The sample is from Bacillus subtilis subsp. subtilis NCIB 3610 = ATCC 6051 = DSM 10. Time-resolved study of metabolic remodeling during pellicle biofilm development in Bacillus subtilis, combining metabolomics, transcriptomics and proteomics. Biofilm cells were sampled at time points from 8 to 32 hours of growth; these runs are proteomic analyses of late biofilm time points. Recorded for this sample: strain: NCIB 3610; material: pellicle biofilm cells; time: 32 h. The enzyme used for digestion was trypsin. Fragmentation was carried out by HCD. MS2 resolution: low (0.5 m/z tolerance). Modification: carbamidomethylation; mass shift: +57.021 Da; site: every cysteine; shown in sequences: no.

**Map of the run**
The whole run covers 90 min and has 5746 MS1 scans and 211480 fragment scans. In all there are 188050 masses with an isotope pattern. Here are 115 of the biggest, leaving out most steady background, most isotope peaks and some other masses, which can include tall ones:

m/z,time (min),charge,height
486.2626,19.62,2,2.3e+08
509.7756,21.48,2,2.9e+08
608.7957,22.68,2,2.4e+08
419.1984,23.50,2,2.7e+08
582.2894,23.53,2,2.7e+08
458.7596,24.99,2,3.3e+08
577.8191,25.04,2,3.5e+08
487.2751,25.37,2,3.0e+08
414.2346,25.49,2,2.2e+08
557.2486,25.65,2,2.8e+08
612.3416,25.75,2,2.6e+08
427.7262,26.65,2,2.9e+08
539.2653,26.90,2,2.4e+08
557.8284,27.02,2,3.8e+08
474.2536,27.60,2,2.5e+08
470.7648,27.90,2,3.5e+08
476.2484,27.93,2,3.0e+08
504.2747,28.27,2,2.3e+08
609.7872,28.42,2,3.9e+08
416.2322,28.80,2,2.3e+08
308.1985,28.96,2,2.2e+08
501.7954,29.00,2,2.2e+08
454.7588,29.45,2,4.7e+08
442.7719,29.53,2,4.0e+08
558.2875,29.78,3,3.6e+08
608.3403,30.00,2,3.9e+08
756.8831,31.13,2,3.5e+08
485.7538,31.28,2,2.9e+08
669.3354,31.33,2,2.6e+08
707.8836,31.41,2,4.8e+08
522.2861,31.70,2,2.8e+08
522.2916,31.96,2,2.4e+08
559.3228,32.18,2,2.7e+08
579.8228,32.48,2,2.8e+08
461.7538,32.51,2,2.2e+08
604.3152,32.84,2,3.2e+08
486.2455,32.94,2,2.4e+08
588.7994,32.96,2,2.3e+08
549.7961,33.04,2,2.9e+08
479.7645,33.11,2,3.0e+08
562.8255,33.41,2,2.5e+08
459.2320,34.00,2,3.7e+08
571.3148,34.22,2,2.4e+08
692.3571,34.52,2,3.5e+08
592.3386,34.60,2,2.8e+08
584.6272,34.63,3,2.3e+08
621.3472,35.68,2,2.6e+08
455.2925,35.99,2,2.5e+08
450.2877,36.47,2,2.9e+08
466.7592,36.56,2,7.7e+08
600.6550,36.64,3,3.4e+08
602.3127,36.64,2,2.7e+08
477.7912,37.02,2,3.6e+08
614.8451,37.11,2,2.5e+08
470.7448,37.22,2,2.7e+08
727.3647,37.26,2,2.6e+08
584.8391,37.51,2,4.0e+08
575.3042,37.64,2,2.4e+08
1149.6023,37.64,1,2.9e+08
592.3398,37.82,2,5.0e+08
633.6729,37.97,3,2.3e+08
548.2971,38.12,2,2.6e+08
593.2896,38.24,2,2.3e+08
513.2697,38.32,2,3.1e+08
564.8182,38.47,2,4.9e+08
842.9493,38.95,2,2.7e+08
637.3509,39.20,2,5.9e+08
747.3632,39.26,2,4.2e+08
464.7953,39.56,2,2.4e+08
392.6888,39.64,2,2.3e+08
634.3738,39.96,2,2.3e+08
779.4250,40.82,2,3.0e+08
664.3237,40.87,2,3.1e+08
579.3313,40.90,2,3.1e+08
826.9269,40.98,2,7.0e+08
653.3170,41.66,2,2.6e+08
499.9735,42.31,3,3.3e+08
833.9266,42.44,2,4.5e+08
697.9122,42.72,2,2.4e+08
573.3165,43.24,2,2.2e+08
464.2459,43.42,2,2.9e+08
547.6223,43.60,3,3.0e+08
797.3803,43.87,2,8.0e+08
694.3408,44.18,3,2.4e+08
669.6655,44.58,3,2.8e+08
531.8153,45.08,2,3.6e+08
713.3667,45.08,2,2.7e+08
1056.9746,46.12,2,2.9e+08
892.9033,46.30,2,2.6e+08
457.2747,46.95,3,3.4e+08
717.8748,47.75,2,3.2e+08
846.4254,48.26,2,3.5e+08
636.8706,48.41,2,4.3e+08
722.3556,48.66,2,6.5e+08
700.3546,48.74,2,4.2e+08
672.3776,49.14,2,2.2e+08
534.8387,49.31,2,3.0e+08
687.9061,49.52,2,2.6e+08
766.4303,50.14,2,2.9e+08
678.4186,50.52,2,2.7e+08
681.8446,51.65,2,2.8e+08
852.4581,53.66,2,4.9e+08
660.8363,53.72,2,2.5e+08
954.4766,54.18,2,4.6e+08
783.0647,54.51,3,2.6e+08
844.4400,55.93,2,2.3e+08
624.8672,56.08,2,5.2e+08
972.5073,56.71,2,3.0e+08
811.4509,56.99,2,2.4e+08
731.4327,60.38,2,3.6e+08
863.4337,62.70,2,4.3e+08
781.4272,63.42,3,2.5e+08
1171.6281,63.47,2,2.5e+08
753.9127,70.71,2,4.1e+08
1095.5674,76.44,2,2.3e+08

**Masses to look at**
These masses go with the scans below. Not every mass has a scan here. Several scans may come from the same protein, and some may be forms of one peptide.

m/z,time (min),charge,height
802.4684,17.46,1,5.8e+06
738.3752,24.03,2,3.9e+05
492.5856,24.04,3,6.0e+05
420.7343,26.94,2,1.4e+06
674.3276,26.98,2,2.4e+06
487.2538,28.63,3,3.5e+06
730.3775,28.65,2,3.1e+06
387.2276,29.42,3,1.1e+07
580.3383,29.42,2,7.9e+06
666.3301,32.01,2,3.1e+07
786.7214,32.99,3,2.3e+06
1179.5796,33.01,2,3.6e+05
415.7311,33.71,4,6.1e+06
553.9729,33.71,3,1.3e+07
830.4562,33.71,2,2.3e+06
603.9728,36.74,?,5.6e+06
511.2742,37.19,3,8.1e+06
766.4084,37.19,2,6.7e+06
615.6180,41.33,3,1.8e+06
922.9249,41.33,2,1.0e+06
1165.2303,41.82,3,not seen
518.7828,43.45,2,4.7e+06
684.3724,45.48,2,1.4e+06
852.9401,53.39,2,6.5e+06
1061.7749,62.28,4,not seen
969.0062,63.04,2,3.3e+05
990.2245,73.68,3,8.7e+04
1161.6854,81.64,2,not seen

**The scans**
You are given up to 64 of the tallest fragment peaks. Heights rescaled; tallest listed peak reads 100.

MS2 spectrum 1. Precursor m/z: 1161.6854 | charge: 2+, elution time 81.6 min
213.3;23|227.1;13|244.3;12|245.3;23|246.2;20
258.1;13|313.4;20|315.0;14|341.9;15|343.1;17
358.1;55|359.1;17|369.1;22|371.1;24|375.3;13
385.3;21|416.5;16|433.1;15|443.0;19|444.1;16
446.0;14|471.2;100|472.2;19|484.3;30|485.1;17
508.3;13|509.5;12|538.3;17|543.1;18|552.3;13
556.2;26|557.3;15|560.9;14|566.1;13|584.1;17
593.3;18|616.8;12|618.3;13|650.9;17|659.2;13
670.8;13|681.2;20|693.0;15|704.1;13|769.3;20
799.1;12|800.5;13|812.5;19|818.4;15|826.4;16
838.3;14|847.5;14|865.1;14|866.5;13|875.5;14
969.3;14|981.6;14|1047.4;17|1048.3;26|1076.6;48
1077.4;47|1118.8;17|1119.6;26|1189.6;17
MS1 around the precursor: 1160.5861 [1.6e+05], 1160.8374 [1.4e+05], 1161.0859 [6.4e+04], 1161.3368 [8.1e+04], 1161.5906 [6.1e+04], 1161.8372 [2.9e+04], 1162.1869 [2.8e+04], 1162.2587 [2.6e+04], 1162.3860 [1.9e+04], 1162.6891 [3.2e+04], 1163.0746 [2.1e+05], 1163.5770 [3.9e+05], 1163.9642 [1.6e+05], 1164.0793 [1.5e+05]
Annotated peaks: 618.3 = y6; 818.4 = y8; 1047.4 = y10; 1118.8 = y11; 227.1 = b2; 471.2 = b4; 584.1 = b5; 681.2 = b6; 800.5 = y8-18; 566.1 = b5-18; 556.2 = a5; 472.2 = b4 isotope
Match: LIDEIPIIALLATQAEGTTVIK (confidence 99%)

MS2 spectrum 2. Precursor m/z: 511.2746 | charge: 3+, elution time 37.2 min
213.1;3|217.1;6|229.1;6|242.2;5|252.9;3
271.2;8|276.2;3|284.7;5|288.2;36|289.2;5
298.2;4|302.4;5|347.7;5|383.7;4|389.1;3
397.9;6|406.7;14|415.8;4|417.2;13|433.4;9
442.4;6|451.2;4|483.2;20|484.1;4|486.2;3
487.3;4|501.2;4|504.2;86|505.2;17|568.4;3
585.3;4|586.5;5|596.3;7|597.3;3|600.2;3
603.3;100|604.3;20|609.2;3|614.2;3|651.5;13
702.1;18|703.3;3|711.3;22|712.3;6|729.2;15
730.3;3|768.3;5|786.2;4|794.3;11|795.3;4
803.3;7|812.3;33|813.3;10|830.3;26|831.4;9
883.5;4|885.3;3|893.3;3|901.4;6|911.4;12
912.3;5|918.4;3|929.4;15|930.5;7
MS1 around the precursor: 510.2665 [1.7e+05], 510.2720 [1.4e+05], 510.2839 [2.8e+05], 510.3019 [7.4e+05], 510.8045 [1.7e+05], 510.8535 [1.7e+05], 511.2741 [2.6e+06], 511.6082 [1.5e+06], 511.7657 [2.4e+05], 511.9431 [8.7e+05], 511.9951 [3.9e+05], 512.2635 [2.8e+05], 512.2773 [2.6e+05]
Annotated peaks: 288.2 = y2; 417.2 = y3; 504.2 = y4; 603.3 = y5; 803.3 = y7; 918.4 = y8; 651.5 = y11(2+); 702.1 = y12(2+); 501.2 = b4; 729.2 = b6; 830.3 = b7; 415.8 = b7(2+); 929.4 = b8; 271.2 = y2-17; 486.2 = y4-18; 483.2 = b4-18; 596.3 = b5-18; 711.3 = b6-18; 812.3 = b7-18; 406.7 = b7-18(2+); 911.4 = b8-18; 505.2 = y4 isotope; 604.3 = y5 isotope; 730.3 = b6 isotope; 813.3 = b7-18 isotope; 831.4 = b7 isotope; 930.5 = b8 isotope
Match: ETNRIDTVVSELR (confidence 99%)

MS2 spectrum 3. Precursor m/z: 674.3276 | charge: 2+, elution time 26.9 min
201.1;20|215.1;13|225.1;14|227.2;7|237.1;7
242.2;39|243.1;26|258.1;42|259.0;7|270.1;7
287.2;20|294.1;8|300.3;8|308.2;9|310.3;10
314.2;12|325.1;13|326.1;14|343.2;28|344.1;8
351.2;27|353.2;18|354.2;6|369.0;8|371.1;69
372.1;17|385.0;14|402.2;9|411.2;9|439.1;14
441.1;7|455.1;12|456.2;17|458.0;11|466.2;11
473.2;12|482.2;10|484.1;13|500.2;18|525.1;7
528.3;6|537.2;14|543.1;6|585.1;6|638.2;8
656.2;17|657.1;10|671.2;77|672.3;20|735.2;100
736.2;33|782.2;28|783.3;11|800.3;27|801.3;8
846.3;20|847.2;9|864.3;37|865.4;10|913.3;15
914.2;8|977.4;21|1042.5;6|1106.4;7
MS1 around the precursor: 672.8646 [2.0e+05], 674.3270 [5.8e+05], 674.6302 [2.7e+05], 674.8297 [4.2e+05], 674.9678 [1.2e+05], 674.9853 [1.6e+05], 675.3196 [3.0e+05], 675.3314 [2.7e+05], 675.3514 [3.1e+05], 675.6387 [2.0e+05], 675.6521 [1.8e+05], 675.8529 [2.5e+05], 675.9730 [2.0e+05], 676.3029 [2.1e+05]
Annotated peaks: 294.1 = y2; 351.2 = y3; 466.2 = y4; 537.2 = y5; 638.2 = y6; 735.2 = y7; 864.3 = y8; 977.4 = y9; 1106.4 = y10; 242.2 = b3; 371.1 = b4; 484.1 = b5; 353.2 = b4-18; 343.2 = a4; 456.2 = a5; 372.1 = b4 isotope; 736.2 = y7 isotope; 865.4 = y8 isotope
Match: LGAEIEPTADGM(+15.99)K (confidence 99%)

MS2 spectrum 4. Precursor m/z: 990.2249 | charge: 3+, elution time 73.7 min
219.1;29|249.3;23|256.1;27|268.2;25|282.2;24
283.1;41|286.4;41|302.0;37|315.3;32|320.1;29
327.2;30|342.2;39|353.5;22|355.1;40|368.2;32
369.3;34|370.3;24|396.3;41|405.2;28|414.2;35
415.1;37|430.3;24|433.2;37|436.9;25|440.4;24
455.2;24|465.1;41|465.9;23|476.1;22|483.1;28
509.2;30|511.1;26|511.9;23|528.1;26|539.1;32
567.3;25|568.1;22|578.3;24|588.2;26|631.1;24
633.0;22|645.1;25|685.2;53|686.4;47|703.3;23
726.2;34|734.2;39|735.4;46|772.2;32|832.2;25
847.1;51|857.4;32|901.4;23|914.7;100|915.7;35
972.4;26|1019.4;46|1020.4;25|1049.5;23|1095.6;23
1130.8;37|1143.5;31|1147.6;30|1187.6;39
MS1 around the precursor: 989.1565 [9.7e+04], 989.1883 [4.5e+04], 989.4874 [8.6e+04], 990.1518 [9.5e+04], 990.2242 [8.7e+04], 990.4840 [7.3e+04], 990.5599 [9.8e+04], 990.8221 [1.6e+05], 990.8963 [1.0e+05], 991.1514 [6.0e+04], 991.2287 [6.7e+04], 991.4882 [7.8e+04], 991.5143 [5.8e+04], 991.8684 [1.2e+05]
Annotated peaks: 588.2 = y5; 685.2 = y6; 914.7 = y16(2+); 1130.8 = y20(2+); 1187.6 = y21(2+); 315.3 = b4; 483.1 = b6; 578.3 = b7-18
Match: SIGGPAILATFIPSAVVYYHLLPNDIVK (confidence 90%)

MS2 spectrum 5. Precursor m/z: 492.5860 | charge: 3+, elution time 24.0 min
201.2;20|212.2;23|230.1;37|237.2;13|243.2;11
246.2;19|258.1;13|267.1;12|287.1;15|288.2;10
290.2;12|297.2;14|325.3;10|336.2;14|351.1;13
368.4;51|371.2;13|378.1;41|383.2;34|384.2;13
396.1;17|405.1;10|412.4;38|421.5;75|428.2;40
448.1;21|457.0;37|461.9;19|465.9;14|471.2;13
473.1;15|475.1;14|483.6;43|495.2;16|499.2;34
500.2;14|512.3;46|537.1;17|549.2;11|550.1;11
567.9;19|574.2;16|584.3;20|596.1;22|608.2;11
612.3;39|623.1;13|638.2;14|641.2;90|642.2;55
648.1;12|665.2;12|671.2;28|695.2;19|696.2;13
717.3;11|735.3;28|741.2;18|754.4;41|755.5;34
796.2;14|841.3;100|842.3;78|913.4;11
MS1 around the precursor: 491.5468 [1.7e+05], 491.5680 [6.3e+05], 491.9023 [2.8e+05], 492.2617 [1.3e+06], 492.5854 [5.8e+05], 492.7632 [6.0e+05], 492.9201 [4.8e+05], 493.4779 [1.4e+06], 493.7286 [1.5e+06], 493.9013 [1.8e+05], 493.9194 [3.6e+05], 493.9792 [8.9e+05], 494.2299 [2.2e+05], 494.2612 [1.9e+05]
Compared with scan 3, the neutral mass is about 128.10 Da heavier. Recurring here: that scan's y3, y5, y6 and y7. Shifted by that mass: that scan's b4 to 499.2 (b5 here), b5 to 612.3 (b6 here).
Annotated peaks: 351.1 = y3; 537.1 = y5; 638.2 = y6; 735.3 = y7; 368.4 = y7(2+); 499.2 = b5; 612.3 = b6; 741.2 = b7; 371.2 = b7(2+); 448.1 = y4-18; 665.2 = b13(2+) or y13-18(2+); 500.2 = b5 isotope
Match: KLGAEIEPTADGM(+15.99)K (confidence 90%)

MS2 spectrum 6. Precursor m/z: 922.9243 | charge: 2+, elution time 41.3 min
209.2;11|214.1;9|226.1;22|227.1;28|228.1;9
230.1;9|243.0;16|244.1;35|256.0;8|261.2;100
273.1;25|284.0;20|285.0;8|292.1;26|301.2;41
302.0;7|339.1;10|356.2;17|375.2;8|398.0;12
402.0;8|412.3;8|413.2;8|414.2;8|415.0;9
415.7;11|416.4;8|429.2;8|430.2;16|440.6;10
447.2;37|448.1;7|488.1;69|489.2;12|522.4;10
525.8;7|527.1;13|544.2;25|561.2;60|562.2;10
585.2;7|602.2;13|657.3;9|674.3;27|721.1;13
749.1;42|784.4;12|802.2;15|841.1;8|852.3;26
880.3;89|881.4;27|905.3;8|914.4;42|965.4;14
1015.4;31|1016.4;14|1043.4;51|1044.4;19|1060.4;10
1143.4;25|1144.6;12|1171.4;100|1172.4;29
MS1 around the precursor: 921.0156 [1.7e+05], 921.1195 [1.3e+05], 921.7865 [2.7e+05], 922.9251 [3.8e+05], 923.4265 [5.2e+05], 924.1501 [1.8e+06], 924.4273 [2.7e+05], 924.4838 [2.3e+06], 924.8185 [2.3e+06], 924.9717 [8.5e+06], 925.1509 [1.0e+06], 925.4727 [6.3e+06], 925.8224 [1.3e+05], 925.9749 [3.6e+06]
Annotated peaks: 261.2 = y2; 447.2 = y3; 561.2 = y4; 674.3 = y5; 965.4 = y7; 244.1 = b2; 488.1 = b4; 602.2 = b5; 749.1 = b6; 880.3 = b7; 440.6 = b7(2+); 1043.4 = b8; 1171.4 = b9; 243.0 = y2-18; 429.2 = y3-18; 430.2 = y3-17; 544.2 = y4-17; 657.3 = y5-17; 784.4 = y6-18; 226.1 = b2-18; 227.1 = b2-17; 585.2 = b5-17; 852.3 = a7; 1143.4 = a9; 448.1 = y3 isotope; 489.2 = b4 isotope; 562.2 = y4 isotope; 881.4 = b7 isotope; 1044.4 = b8 isotope; 1172.4 = b9 isotope
Match: SREDNFMYQINWNK (confidence 99%)

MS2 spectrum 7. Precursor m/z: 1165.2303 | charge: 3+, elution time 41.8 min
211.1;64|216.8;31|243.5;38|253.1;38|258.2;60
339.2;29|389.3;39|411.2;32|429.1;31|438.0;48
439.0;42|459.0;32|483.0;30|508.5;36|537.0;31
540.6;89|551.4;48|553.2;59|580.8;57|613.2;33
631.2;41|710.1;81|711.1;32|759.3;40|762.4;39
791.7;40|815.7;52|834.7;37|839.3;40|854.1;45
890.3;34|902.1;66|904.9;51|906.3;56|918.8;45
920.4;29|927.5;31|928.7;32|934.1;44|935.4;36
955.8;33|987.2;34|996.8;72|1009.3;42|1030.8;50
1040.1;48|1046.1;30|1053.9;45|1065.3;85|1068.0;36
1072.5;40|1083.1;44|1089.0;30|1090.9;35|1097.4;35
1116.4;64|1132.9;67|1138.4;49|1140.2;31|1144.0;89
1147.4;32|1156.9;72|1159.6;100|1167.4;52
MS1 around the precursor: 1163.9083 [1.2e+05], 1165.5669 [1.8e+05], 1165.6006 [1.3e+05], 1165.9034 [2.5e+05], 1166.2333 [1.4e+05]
Annotated peaks: no ion series assigned
Match: not identified

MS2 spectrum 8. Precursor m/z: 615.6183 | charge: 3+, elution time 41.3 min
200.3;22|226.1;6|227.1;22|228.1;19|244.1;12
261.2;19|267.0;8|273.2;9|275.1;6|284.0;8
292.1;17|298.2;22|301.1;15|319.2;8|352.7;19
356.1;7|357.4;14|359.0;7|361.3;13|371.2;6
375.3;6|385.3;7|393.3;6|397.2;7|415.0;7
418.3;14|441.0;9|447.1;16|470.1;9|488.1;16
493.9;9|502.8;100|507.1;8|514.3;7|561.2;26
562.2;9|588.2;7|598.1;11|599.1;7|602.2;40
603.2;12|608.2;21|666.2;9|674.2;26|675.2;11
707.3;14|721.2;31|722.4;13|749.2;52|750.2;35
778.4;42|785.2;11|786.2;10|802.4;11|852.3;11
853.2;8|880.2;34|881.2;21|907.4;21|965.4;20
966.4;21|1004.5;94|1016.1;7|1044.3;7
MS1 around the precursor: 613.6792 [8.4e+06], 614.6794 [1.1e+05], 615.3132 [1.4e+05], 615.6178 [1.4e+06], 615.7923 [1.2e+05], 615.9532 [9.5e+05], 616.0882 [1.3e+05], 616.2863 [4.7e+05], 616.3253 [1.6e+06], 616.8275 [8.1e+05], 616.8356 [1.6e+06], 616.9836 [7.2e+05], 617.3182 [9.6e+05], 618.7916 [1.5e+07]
The same neutral mass as scan 6, in a different charge state and at about the same time. Shared peaks include scan 6's b5, b6, b7, y2, y3, y4, y5 and y7.
Annotated peaks: 261.2 = y2; 447.1 = y3; 561.2 = y4; 674.2 = y5; 802.4 = y6; 965.4 = y7; 244.1 = b2; 488.1 = b4; 602.2 = b5; 749.2 = b6; 375.3 = b6(2+); 880.2 = b7; 226.1 = b2-18; 356.1 = b3-17; 470.1 = b4-18; 721.2 = a6; 562.2 = y4 isotope; 603.2 = b5 isotope; 675.2 = y5 isotope; 881.2 = b7 isotope
Match: SREDNFMYQINWNK (confidence 99%)

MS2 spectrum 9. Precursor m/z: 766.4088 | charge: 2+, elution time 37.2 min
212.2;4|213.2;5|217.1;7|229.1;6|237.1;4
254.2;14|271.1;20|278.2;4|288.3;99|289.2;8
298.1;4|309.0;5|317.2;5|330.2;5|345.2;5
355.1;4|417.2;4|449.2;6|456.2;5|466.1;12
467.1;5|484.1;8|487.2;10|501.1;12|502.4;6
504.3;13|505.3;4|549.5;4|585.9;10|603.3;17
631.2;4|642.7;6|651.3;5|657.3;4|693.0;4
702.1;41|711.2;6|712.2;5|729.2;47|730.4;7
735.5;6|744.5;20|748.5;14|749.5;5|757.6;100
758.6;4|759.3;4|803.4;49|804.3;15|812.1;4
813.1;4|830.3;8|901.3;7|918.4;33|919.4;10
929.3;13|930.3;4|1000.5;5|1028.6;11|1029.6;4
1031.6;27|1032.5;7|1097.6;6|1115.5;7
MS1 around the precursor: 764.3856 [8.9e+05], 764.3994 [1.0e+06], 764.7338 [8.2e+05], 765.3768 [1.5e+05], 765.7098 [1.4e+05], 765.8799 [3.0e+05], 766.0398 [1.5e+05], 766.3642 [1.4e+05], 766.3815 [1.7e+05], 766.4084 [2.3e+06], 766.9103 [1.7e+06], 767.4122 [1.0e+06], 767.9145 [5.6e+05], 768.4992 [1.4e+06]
Same neutral mass as scan 2, at another charge and at about the same time. Recurring here: scan 2's y2, y3, y4, y5, y7, y8, y11(2+) and y12(2+).
Annotated peaks: 288.3 = y2; 417.2 = y3; 504.3 = y4; 603.3 = y5; 803.4 = y7; 918.4 = y8; 1031.6 = y9; 651.3 = y11(2+); 702.1 = y12(2+); 345.2 = b3; 501.1 = b4; 729.2 = b6; 830.3 = b7; 929.3 = b8; 1028.6 = b9; 1115.5 = b10; 271.1 = y2-17; 487.2 = y4-17; 484.1 = b4-17; 711.2 = b6-18; 1000.5 = a9; 757.6 = p-18(2+); 505.3 = y4 isotope; 730.4 = b6 isotope; 804.3 = y7 isotope; 919.4 = y8 isotope; 930.3 = b8 isotope; 1029.6 = b9 isotope; 1032.5 = y9 isotope
Match: ETNRIDTVVSELR (confidence 99%)

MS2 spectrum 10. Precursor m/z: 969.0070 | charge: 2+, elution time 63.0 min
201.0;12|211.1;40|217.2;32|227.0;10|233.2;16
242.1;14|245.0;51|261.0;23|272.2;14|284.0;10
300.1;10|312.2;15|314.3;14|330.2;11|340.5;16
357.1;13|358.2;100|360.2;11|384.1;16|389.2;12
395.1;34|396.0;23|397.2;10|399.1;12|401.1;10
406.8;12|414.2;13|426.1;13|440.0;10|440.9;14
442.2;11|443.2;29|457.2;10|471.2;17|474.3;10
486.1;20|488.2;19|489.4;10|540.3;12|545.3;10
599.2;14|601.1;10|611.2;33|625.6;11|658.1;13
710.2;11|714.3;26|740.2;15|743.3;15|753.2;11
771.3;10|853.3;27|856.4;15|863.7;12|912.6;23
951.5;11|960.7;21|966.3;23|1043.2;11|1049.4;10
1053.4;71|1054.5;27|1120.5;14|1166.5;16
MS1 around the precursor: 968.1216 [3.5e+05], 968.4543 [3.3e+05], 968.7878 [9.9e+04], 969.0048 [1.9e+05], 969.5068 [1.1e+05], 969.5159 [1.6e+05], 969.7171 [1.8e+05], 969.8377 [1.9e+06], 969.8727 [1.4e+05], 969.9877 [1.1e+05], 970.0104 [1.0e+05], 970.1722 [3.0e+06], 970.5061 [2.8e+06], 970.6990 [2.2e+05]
Annotated peaks: 395.1 = y3; 611.2 = y5; 740.2 = y6; 853.3 = y7; 966.3 = y8; 1053.4 = y9; 1166.5 = y10; 912.6 = y16(2+); 211.1 = b2; 358.2 = b3; 471.2 = b4; 599.2 = b5; 714.3 = b6; 771.3 = b7; 753.2 = b7-18; 330.2 = a3; 443.2 = a4; 743.3 = a7; 1054.5 = y9 isotope
Match: LPFLQDGISLLESEGYR (confidence 99%)

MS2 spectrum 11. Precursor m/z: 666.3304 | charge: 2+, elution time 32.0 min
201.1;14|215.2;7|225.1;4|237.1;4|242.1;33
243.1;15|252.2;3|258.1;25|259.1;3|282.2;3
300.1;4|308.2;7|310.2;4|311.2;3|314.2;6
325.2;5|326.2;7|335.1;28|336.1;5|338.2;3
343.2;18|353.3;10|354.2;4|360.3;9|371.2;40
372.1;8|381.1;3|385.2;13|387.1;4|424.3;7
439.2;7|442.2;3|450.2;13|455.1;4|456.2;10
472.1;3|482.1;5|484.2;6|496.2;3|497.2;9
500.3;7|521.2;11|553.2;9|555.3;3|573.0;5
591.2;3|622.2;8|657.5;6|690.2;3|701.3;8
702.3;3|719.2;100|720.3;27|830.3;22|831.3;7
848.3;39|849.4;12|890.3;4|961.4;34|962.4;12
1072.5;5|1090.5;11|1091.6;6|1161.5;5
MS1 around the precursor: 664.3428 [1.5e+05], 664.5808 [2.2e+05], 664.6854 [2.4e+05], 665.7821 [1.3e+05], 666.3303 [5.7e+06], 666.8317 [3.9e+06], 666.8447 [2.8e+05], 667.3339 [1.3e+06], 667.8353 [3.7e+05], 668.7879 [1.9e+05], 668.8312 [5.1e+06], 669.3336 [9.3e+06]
Relative to scan 3, this peptide measures about 15.99 Da lighter. Shared peaks include scan 3's b3, b4 and b5. Shifted by that mass: that scan's y3 to 335.1, y4 to 450.2, y5 to 521.2, y6 to 622.2, y7 to 719.2.
Annotated peaks: 335.1 = y3; 450.2 = y4; 521.2 = y5; 622.2 = y6; 719.2 = y7; 360.3 = y7(2+); 848.3 = y8; 961.4 = y9; 1090.5 = y10; 1161.5 = y11; 242.1 = b3; 371.2 = b4; 484.2 = b5; 701.3 = y7-18; 830.3 = y8-18; 1072.5 = y10-18; 353.3 = b4-18; 343.2 = a4; 456.2 = a5; 372.1 = b4 isotope; 720.3 = y7 isotope; 849.4 = y8 isotope; 962.4 = y9 isotope; 1091.6 = y10 isotope
Match: LGAEIEPTADGMK (confidence 99%)

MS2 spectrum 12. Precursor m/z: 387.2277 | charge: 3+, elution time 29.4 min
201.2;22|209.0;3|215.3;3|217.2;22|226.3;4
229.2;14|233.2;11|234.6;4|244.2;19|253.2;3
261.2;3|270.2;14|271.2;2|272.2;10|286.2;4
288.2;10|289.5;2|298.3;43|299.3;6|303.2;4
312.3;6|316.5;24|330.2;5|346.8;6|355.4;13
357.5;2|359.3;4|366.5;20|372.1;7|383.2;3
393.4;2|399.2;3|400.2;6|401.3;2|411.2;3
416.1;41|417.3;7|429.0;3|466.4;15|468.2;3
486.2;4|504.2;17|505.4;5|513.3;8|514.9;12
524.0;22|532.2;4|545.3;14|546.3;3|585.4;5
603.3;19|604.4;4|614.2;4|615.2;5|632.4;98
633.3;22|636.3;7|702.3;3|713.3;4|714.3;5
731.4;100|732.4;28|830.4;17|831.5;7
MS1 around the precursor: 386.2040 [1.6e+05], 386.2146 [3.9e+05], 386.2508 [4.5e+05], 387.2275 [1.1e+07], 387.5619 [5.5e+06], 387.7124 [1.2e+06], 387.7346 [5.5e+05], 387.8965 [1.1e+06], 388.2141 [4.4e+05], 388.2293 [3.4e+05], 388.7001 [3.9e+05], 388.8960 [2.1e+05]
Annotated peaks: 303.2 = y2; 545.3 = y4; 632.4 = y5; 316.5 = y5(2+); 731.4 = y6; 366.5 = y6(2+); 830.4 = y7; 466.4 = y8(2+); 524.0 = y9(2+); 229.2 = b2; 330.2 = b3; 399.2 = y3-17; 514.9 = y9-18(2+); 416.1 = y7(2+) or y3; 546.3 = y4 isotope; 633.3 = y5 isotope; 732.4 = y6 isotope; 831.5 = y7 isotope
Match: IDTVVSELRK (confidence 99%)

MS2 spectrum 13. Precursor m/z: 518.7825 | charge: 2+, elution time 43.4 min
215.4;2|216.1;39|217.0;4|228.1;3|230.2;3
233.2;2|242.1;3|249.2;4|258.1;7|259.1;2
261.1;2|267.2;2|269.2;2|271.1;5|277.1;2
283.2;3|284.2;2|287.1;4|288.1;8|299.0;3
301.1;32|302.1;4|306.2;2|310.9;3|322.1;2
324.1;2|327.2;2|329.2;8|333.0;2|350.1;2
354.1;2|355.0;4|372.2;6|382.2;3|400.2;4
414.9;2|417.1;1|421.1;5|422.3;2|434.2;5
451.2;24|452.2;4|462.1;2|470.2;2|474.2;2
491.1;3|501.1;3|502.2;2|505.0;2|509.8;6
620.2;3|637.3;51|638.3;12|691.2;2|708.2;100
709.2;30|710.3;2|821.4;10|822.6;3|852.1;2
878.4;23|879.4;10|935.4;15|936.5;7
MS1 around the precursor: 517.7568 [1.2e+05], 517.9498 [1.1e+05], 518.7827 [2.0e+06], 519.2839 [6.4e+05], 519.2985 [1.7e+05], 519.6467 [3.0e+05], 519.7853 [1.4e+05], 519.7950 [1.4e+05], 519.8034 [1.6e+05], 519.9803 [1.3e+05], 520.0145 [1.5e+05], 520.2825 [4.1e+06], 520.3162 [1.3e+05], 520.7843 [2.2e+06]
Annotated peaks: 288.1 = y2; 451.2 = y3; 637.3 = y4; 708.2 = y5; 821.4 = y6; 878.4 = y7; 935.4 = y8; 216.1 = b3; 329.2 = b4; 400.2 = b5; 271.1 = y2-17; 434.2 = y3-17; 620.2 = y4-17; 382.2 = b5-18; 301.1 = a4; 372.2 = a5; 509.8 = p-18(2+); 452.2 = y3 isotope; 638.3 = y4 isotope; 709.2 = y5 isotope; 822.6 = y6 isotope; 879.4 = y7 isotope; 936.5 = y8 isotope
Match: TGGIAWYLR (confidence 99%)

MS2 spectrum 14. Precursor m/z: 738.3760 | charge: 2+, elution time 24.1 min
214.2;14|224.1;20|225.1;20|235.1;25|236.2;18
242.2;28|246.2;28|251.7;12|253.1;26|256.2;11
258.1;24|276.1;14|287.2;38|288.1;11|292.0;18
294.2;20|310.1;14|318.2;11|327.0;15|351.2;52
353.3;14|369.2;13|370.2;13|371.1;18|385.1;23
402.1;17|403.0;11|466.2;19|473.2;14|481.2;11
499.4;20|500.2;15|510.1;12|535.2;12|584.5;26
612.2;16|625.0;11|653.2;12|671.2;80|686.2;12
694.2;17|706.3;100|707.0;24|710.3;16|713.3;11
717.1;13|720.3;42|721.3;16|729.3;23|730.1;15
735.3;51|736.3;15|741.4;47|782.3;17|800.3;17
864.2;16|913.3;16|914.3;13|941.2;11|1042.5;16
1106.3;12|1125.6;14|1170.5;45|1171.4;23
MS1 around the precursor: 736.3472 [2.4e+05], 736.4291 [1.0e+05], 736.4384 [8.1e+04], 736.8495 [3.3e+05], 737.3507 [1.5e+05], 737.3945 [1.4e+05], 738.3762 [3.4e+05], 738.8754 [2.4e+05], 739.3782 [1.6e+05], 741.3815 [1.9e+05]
The same neutral mass as scan 5, at another charge and at about the same time. Recurring here: scan 5's b5, b7, y3 and y7.
Annotated peaks: 294.2 = y2; 351.2 = y3; 466.2 = y4; 735.3 = y7; 864.2 = y8; 242.2 = b2; 370.2 = b4; 499.4 = b5; 741.4 = b7; 1125.6 = b11; 276.1 = y2-18; 224.1 = b2-18; 353.3 = b4-17; 481.2 = b5-18; 214.2 = a2; 584.5 = a6; 729.3 = p-18(2+); 736.3 = y7 isotope
Match: KLGAEIEPTADGM(+15.99)K (confidence 99%)

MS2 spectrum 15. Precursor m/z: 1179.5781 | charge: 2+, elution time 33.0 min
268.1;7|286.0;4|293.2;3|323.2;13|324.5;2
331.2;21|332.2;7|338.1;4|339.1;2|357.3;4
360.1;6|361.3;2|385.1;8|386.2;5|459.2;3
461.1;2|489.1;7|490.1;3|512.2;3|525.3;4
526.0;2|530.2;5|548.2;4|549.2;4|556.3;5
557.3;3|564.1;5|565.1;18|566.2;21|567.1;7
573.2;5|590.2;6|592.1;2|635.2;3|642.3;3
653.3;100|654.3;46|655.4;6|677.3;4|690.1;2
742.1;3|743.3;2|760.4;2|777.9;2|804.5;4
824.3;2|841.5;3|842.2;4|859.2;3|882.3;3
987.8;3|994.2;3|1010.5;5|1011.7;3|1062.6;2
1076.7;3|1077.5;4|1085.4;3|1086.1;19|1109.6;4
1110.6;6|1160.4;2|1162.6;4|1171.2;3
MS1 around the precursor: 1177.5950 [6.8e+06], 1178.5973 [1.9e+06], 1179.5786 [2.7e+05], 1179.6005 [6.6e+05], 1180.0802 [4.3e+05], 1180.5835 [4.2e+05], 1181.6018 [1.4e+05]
Annotated peaks: 331.2 = y3; 459.2 = y4; 556.3 = y5; 653.3 = y6; 1010.5 = y9; 1109.6 = y10; 286.0 = b3; 385.1 = b4; 548.2 = b5; 677.3 = b6; 268.1 = b3-18; 530.2 = b5-18; 557.3 = y5 isotope; 654.3 = y6 isotope; 1011.7 = y9 isotope
Match: STPVYETVDQEVQNDPPKPSK (confidence 99%)

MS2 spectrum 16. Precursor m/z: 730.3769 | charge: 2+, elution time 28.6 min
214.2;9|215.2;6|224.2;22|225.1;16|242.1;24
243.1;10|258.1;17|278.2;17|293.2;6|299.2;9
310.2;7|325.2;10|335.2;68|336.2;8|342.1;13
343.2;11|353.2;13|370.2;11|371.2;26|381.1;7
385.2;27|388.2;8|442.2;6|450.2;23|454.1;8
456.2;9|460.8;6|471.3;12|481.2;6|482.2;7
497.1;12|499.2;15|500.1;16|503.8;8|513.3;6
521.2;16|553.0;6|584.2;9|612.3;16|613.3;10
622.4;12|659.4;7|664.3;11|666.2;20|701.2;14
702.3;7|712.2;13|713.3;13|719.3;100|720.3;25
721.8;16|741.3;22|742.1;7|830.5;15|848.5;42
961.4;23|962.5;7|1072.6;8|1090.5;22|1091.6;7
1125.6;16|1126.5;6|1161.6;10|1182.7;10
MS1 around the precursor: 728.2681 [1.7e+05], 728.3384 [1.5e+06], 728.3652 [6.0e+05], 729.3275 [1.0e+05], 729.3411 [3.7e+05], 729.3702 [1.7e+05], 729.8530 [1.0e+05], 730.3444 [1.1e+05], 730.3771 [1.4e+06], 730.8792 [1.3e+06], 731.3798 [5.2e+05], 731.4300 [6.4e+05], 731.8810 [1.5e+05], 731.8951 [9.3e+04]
Relative to scan 5, this peptide measures about 16.00 Da lighter. The peaks in common include scan 5's b5, b6, b7 and b7(2+). Moved by the same mass: scan 5's y3 to 335.2, y5 to 521.2, y6 to 622.4, y7 to 719.3.
Annotated peaks: 278.2 = y2; 335.2 = y3; 450.2 = y4; 521.2 = y5; 622.4 = y6; 719.3 = y7; 848.5 = y8; 961.4 = y9; 1090.5 = y10; 1161.6 = y11; 242.1 = b2; 299.2 = b3; 370.2 = b4; 499.2 = b5; 612.3 = b6; 741.3 = b7; 371.2 = b7(2+); 1125.6 = b11; 1182.7 = b12; 1072.6 = y10-18; 224.2 = b2-18; 353.2 = b4-17; 482.2 = b5-17; 214.2 = a2; 471.3 = a5; 720.3 = y7 isotope; 742.1 = b7 isotope; 962.5 = y9 isotope; 1091.6 = y10 isotope; 1126.5 = b11 isotope
Match: KLGAEIEPTADGMK (confidence 99%)

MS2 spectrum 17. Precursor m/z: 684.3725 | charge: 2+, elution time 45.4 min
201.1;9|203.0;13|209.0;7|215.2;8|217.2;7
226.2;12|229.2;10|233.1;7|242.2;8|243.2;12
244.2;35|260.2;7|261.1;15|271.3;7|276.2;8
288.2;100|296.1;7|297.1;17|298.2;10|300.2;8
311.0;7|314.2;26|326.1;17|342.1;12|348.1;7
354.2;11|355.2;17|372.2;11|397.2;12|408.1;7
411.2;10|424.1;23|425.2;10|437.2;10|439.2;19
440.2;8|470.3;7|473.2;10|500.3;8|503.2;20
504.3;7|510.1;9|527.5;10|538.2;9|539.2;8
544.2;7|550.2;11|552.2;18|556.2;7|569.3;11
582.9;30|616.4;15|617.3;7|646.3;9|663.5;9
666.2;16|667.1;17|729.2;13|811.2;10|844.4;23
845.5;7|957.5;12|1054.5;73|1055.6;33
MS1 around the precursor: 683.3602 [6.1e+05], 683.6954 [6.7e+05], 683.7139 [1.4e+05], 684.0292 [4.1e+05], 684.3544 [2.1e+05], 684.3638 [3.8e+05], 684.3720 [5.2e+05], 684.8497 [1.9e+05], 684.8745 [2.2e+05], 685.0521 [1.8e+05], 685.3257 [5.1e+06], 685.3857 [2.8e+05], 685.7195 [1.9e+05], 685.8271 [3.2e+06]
Annotated peaks: 244.2 = y2; 372.2 = y3; 503.2 = y4; 616.4 = y5; 729.2 = y6; 844.4 = y7; 957.5 = y8; 1054.5 = y9; 314.2 = b3; 411.2 = b4; 354.2 = y3-18; 355.2 = y3-17; 470.3 = y8-18(2+); 296.1 = b3-18; 297.1 = b3-17; 504.3 = y4 isotope; 617.3 = y5 isotope; 845.5 = y7 isotope; 1055.6 = y9 isotope
Match: ANQPIDLLMQPK (confidence 99%)

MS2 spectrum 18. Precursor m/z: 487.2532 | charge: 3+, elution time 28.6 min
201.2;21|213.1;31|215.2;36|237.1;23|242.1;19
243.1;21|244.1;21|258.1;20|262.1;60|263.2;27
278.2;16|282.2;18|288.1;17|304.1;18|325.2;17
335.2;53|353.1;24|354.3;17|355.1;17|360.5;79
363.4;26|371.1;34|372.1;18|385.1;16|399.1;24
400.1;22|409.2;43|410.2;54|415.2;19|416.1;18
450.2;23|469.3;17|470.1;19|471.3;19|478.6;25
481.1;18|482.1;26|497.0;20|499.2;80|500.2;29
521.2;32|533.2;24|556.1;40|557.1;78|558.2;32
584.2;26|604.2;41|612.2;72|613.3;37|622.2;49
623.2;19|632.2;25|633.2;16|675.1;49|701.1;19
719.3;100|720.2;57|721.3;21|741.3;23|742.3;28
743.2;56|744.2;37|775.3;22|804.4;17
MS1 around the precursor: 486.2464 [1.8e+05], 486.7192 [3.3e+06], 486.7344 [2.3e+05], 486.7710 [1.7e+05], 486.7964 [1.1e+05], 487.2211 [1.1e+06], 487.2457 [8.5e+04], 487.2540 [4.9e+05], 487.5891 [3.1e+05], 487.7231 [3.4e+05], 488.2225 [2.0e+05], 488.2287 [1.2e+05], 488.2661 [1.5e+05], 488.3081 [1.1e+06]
Same neutral mass as scan 16, at another charge and at about the same time. Recurring here: that scan's b7, b7(2+), y2, y3, y4, y5, y6 and y7.
Annotated peaks: 278.2 = y2; 335.2 = y3; 450.2 = y4; 521.2 = y5; 622.2 = y6; 719.3 = y7; 360.5 = y7(2+); 242.1 = b2; 499.2 = b5; 612.2 = b6; 741.3 = b7; 371.1 = b7(2+); 470.1 = b9(2+); 282.2 = b3-17; 471.3 = a5; 500.2 = b5 isotope; 613.3 = b6 isotope; 623.2 = y6 isotope; 720.2 = y7 isotope
Match: KLGAEIEPTADGMK (confidence 99%)

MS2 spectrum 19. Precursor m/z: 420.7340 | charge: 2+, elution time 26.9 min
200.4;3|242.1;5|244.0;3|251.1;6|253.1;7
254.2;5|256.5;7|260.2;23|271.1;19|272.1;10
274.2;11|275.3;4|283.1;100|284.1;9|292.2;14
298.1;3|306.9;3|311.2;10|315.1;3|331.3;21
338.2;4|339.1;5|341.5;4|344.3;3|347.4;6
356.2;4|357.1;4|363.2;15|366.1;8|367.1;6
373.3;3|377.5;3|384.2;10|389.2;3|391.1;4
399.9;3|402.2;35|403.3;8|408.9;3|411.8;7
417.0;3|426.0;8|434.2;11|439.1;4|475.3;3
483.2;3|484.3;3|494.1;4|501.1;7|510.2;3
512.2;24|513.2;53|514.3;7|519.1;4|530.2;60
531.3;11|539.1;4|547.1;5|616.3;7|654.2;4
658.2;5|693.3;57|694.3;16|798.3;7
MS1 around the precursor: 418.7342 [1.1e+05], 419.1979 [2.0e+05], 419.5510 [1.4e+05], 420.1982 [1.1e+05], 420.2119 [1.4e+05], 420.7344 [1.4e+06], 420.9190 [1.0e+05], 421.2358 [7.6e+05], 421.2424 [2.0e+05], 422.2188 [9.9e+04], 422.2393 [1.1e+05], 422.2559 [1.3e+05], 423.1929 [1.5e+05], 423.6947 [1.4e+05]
Annotated peaks: 260.2 = y2; 331.3 = y3; 402.2 = y4; 530.2 = y5; 693.3 = y6; 311.2 = b2; 439.1 = b3; 510.2 = b4; 513.2 = y5-17; 283.1 = a2; 403.3 = y4 isotope; 514.3 = y5-17 isotope; 531.3 = y5 isotope
Match: FYQAALK (confidence 99%)

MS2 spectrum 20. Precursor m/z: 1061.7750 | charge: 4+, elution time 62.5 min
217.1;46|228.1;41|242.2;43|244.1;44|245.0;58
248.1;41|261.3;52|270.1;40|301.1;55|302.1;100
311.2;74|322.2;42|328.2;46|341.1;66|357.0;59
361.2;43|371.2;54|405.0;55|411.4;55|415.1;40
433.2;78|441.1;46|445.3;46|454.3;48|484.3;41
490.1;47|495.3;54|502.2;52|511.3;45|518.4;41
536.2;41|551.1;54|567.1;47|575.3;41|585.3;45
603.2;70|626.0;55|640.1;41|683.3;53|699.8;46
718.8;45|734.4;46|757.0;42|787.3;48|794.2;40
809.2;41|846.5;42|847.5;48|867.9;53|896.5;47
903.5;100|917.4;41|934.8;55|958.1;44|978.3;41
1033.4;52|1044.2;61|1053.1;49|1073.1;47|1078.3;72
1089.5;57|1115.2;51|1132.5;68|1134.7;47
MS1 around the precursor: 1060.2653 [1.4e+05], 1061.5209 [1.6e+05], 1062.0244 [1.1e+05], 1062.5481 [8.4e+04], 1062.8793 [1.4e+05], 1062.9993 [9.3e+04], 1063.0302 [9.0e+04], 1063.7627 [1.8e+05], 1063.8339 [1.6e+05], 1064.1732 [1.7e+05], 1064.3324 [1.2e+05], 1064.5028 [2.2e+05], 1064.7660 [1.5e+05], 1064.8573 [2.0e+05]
Annotated peaks: 261.3 = y2; 511.3 = y4; 1132.5 = y9; 302.1 = b3; 433.2 = b4; 603.2 = b6; 787.3 = y6 or b8
Match: IGMMLGIASCITEEPIEIEHTDAIHVSYPTFFEHLNK via the M+1 peak (confidence 90%)

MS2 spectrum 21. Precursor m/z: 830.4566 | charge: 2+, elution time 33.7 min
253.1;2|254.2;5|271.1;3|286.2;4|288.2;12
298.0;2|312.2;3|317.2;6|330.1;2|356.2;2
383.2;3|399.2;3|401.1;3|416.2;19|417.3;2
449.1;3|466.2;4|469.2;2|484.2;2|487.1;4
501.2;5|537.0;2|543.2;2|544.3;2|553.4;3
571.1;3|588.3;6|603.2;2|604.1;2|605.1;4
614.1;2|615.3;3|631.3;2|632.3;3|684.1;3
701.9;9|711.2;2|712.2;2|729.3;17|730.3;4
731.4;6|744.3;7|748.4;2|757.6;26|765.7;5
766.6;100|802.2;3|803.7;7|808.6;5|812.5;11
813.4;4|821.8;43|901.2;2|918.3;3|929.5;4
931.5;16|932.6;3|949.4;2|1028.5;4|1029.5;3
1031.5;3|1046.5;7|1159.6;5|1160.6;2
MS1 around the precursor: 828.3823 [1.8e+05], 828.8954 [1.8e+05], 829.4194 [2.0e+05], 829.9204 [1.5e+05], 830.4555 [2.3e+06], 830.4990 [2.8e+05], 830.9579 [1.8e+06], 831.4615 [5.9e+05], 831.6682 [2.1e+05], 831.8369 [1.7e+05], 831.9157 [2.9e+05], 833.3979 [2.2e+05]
Relative to scan 9, the neutral mass is about 128.10 Da heavier. Shared peaks include that scan's b4, b6 and b8. Moved by the same mass: that scan's y2 to 416.2 (y3 here), y4 to 632.3 (y5 here), y5 to 731.4 (y6 here), y7 to 931.5 (y8 here), y8 to 1046.5 (y9 here).
Annotated peaks: 416.2 = y3; 632.3 = y5; 731.4 = y6; 931.5 = y8; 466.2 = y8(2+); 1046.5 = y9; 1159.6 = y10; 501.2 = b4; 729.3 = b6; 929.5 = b8; 286.2 = y2-17; 399.2 = y3-17; 615.3 = y5-17; 812.5 = y7-18; 484.2 = b4-17; 821.8 = p-18(2+); 417.3 = y3 isotope; 730.3 = b6 isotope; 932.6 = y8 isotope; 1160.6 = y10 isotope
Match: ETNRIDTVVSELRK (confidence 99%)

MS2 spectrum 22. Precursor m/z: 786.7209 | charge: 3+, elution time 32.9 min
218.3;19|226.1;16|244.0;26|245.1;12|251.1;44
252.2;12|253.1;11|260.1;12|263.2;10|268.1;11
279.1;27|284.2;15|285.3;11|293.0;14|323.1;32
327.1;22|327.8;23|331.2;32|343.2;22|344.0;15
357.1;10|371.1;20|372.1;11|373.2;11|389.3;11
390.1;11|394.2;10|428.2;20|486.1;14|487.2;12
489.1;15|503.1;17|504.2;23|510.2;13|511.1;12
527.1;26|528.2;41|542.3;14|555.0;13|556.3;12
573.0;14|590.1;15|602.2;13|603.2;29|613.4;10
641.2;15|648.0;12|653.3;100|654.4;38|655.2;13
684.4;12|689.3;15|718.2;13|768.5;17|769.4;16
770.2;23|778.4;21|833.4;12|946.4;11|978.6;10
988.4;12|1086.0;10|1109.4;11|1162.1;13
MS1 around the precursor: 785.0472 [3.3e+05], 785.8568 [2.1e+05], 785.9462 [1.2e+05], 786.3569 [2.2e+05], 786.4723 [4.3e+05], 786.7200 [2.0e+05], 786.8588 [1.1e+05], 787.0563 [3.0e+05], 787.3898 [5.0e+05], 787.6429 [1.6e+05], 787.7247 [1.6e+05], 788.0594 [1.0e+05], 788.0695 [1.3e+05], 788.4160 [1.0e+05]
Same neutral mass as scan 15, at another charge and at about the same time. Shared peaks include scan 15's y3, y5, y6 and y10.
Annotated peaks: 331.2 = y3; 556.3 = y5; 653.3 = y6; 768.5 = y7; 1109.4 = y10; 1086.0 = y19(2+); 778.4 = b7; 268.1 = b3-18; 654.4 = y6 isotope
Match: STPVYETVDQEVQNDPPKPSK (confidence 90%)

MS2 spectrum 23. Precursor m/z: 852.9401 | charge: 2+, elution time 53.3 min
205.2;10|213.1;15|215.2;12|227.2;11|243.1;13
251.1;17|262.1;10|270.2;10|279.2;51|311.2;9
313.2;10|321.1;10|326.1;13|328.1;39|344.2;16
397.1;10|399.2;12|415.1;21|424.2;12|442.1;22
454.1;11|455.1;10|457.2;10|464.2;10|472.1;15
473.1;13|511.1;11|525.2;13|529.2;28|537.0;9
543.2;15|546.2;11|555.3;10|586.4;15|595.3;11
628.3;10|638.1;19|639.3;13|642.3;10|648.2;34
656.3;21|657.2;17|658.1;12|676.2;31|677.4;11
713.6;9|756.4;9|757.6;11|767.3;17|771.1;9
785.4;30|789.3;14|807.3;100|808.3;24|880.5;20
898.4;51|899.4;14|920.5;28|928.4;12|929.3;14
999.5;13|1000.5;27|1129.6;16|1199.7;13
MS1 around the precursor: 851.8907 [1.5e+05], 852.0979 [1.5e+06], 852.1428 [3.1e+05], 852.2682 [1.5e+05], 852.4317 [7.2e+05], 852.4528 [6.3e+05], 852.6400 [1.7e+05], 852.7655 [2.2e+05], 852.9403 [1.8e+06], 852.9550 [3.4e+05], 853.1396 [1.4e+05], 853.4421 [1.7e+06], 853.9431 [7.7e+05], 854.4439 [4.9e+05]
Annotated peaks: 279.2 = y2; 595.3 = y6; 807.3 = y8; 920.5 = y9; 313.2 = b3; 442.1 = b4; 543.2 = b5; 656.3 = b6; 785.4 = b7; 898.4 = b8; 789.3 = y8-18; 424.2 = b4-18; 525.2 = b5-18; 767.3 = b7-18; 880.5 = b8-18; 628.3 = a6; 808.3 = y8 isotope; 899.4 = b8 isotope
Match: AKIETIELPDDSGGFL (confidence 99%)

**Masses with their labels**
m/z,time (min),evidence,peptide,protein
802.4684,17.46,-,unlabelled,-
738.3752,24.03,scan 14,KLGAEIEPTADGM(+15.99)K,aroA
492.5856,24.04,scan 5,KLGAEIEPTADGM(+15.99)K,aroA
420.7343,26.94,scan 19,FYQAALK,lipL
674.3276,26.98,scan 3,LGAEIEPTADGM(+15.99)K,aroA
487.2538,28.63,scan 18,KLGAEIEPTADGMK,aroA
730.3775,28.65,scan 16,KLGAEIEPTADGMK,aroA
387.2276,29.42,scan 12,IDTVVSELRK,aroA
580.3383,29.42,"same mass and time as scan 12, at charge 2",IDTVVSELRK,aroA
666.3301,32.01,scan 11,LGAEIEPTADGMK,aroA
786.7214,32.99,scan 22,STPVYETVDQEVQNDPPKPSK,alfB
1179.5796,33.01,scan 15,STPVYETVDQEVQNDPPKPSK,alfB
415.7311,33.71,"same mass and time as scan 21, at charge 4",ETNRIDTVVSELRK,aroA
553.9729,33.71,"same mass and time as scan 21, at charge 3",ETNRIDTVVSELRK,aroA
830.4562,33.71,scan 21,ETNRIDTVVSELRK,aroA
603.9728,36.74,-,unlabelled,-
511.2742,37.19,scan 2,ETNRIDTVVSELR,aroA
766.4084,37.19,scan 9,ETNRIDTVVSELR,aroA
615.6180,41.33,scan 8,SREDNFMYQINWNK,alfB
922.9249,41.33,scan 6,SREDNFMYQINWNK,alfB
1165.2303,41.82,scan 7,unlabelled,-
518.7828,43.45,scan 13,TGGIAWYLR,alfB
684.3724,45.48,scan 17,ANQPIDLLMQPK,lipL
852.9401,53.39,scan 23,AKIETIELPDDSGGFL,alfB
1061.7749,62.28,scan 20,IGMMLGIASCITEEPIEIEHTDAIHVSYPTFFEHLNK via the M+1 peak,aroA
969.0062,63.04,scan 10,LPFLQDGISLLESEGYR,lipL
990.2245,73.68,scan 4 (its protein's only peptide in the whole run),SIGGPAILATFIPSAVVYYHLLPNDIVK,cimH (rests on one peptide)
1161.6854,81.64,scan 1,LIDEIPIIALLATQAEGTTVIK,aroA

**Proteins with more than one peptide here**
- Scans 1, 2, 3, 5, 9, 11, 12, 14, 16, 18, 20 and 21: 7 peptides of 3-phosphoshikimate 1-carboxyvinyltransferase (aroA, P20691). These scans cover residues 310-331, 340-366 and 387-423 of its 428 residues.
- Scans 6, 8, 13, 15, 22 and 23: 4 peptides of DNA binding segregation protein (alfB, S5DQ56). These scans cover residues 2-15, 32-40 and 57-93 of its 93 residues.
- Scans 10, 17 and 19: 3 peptides of Octanoyl-[GcvH]:protein N-octanoyltransferase (lipL, P39648). These scans cover residues 2-13, 69-85 and 197-203 of its 281 residues.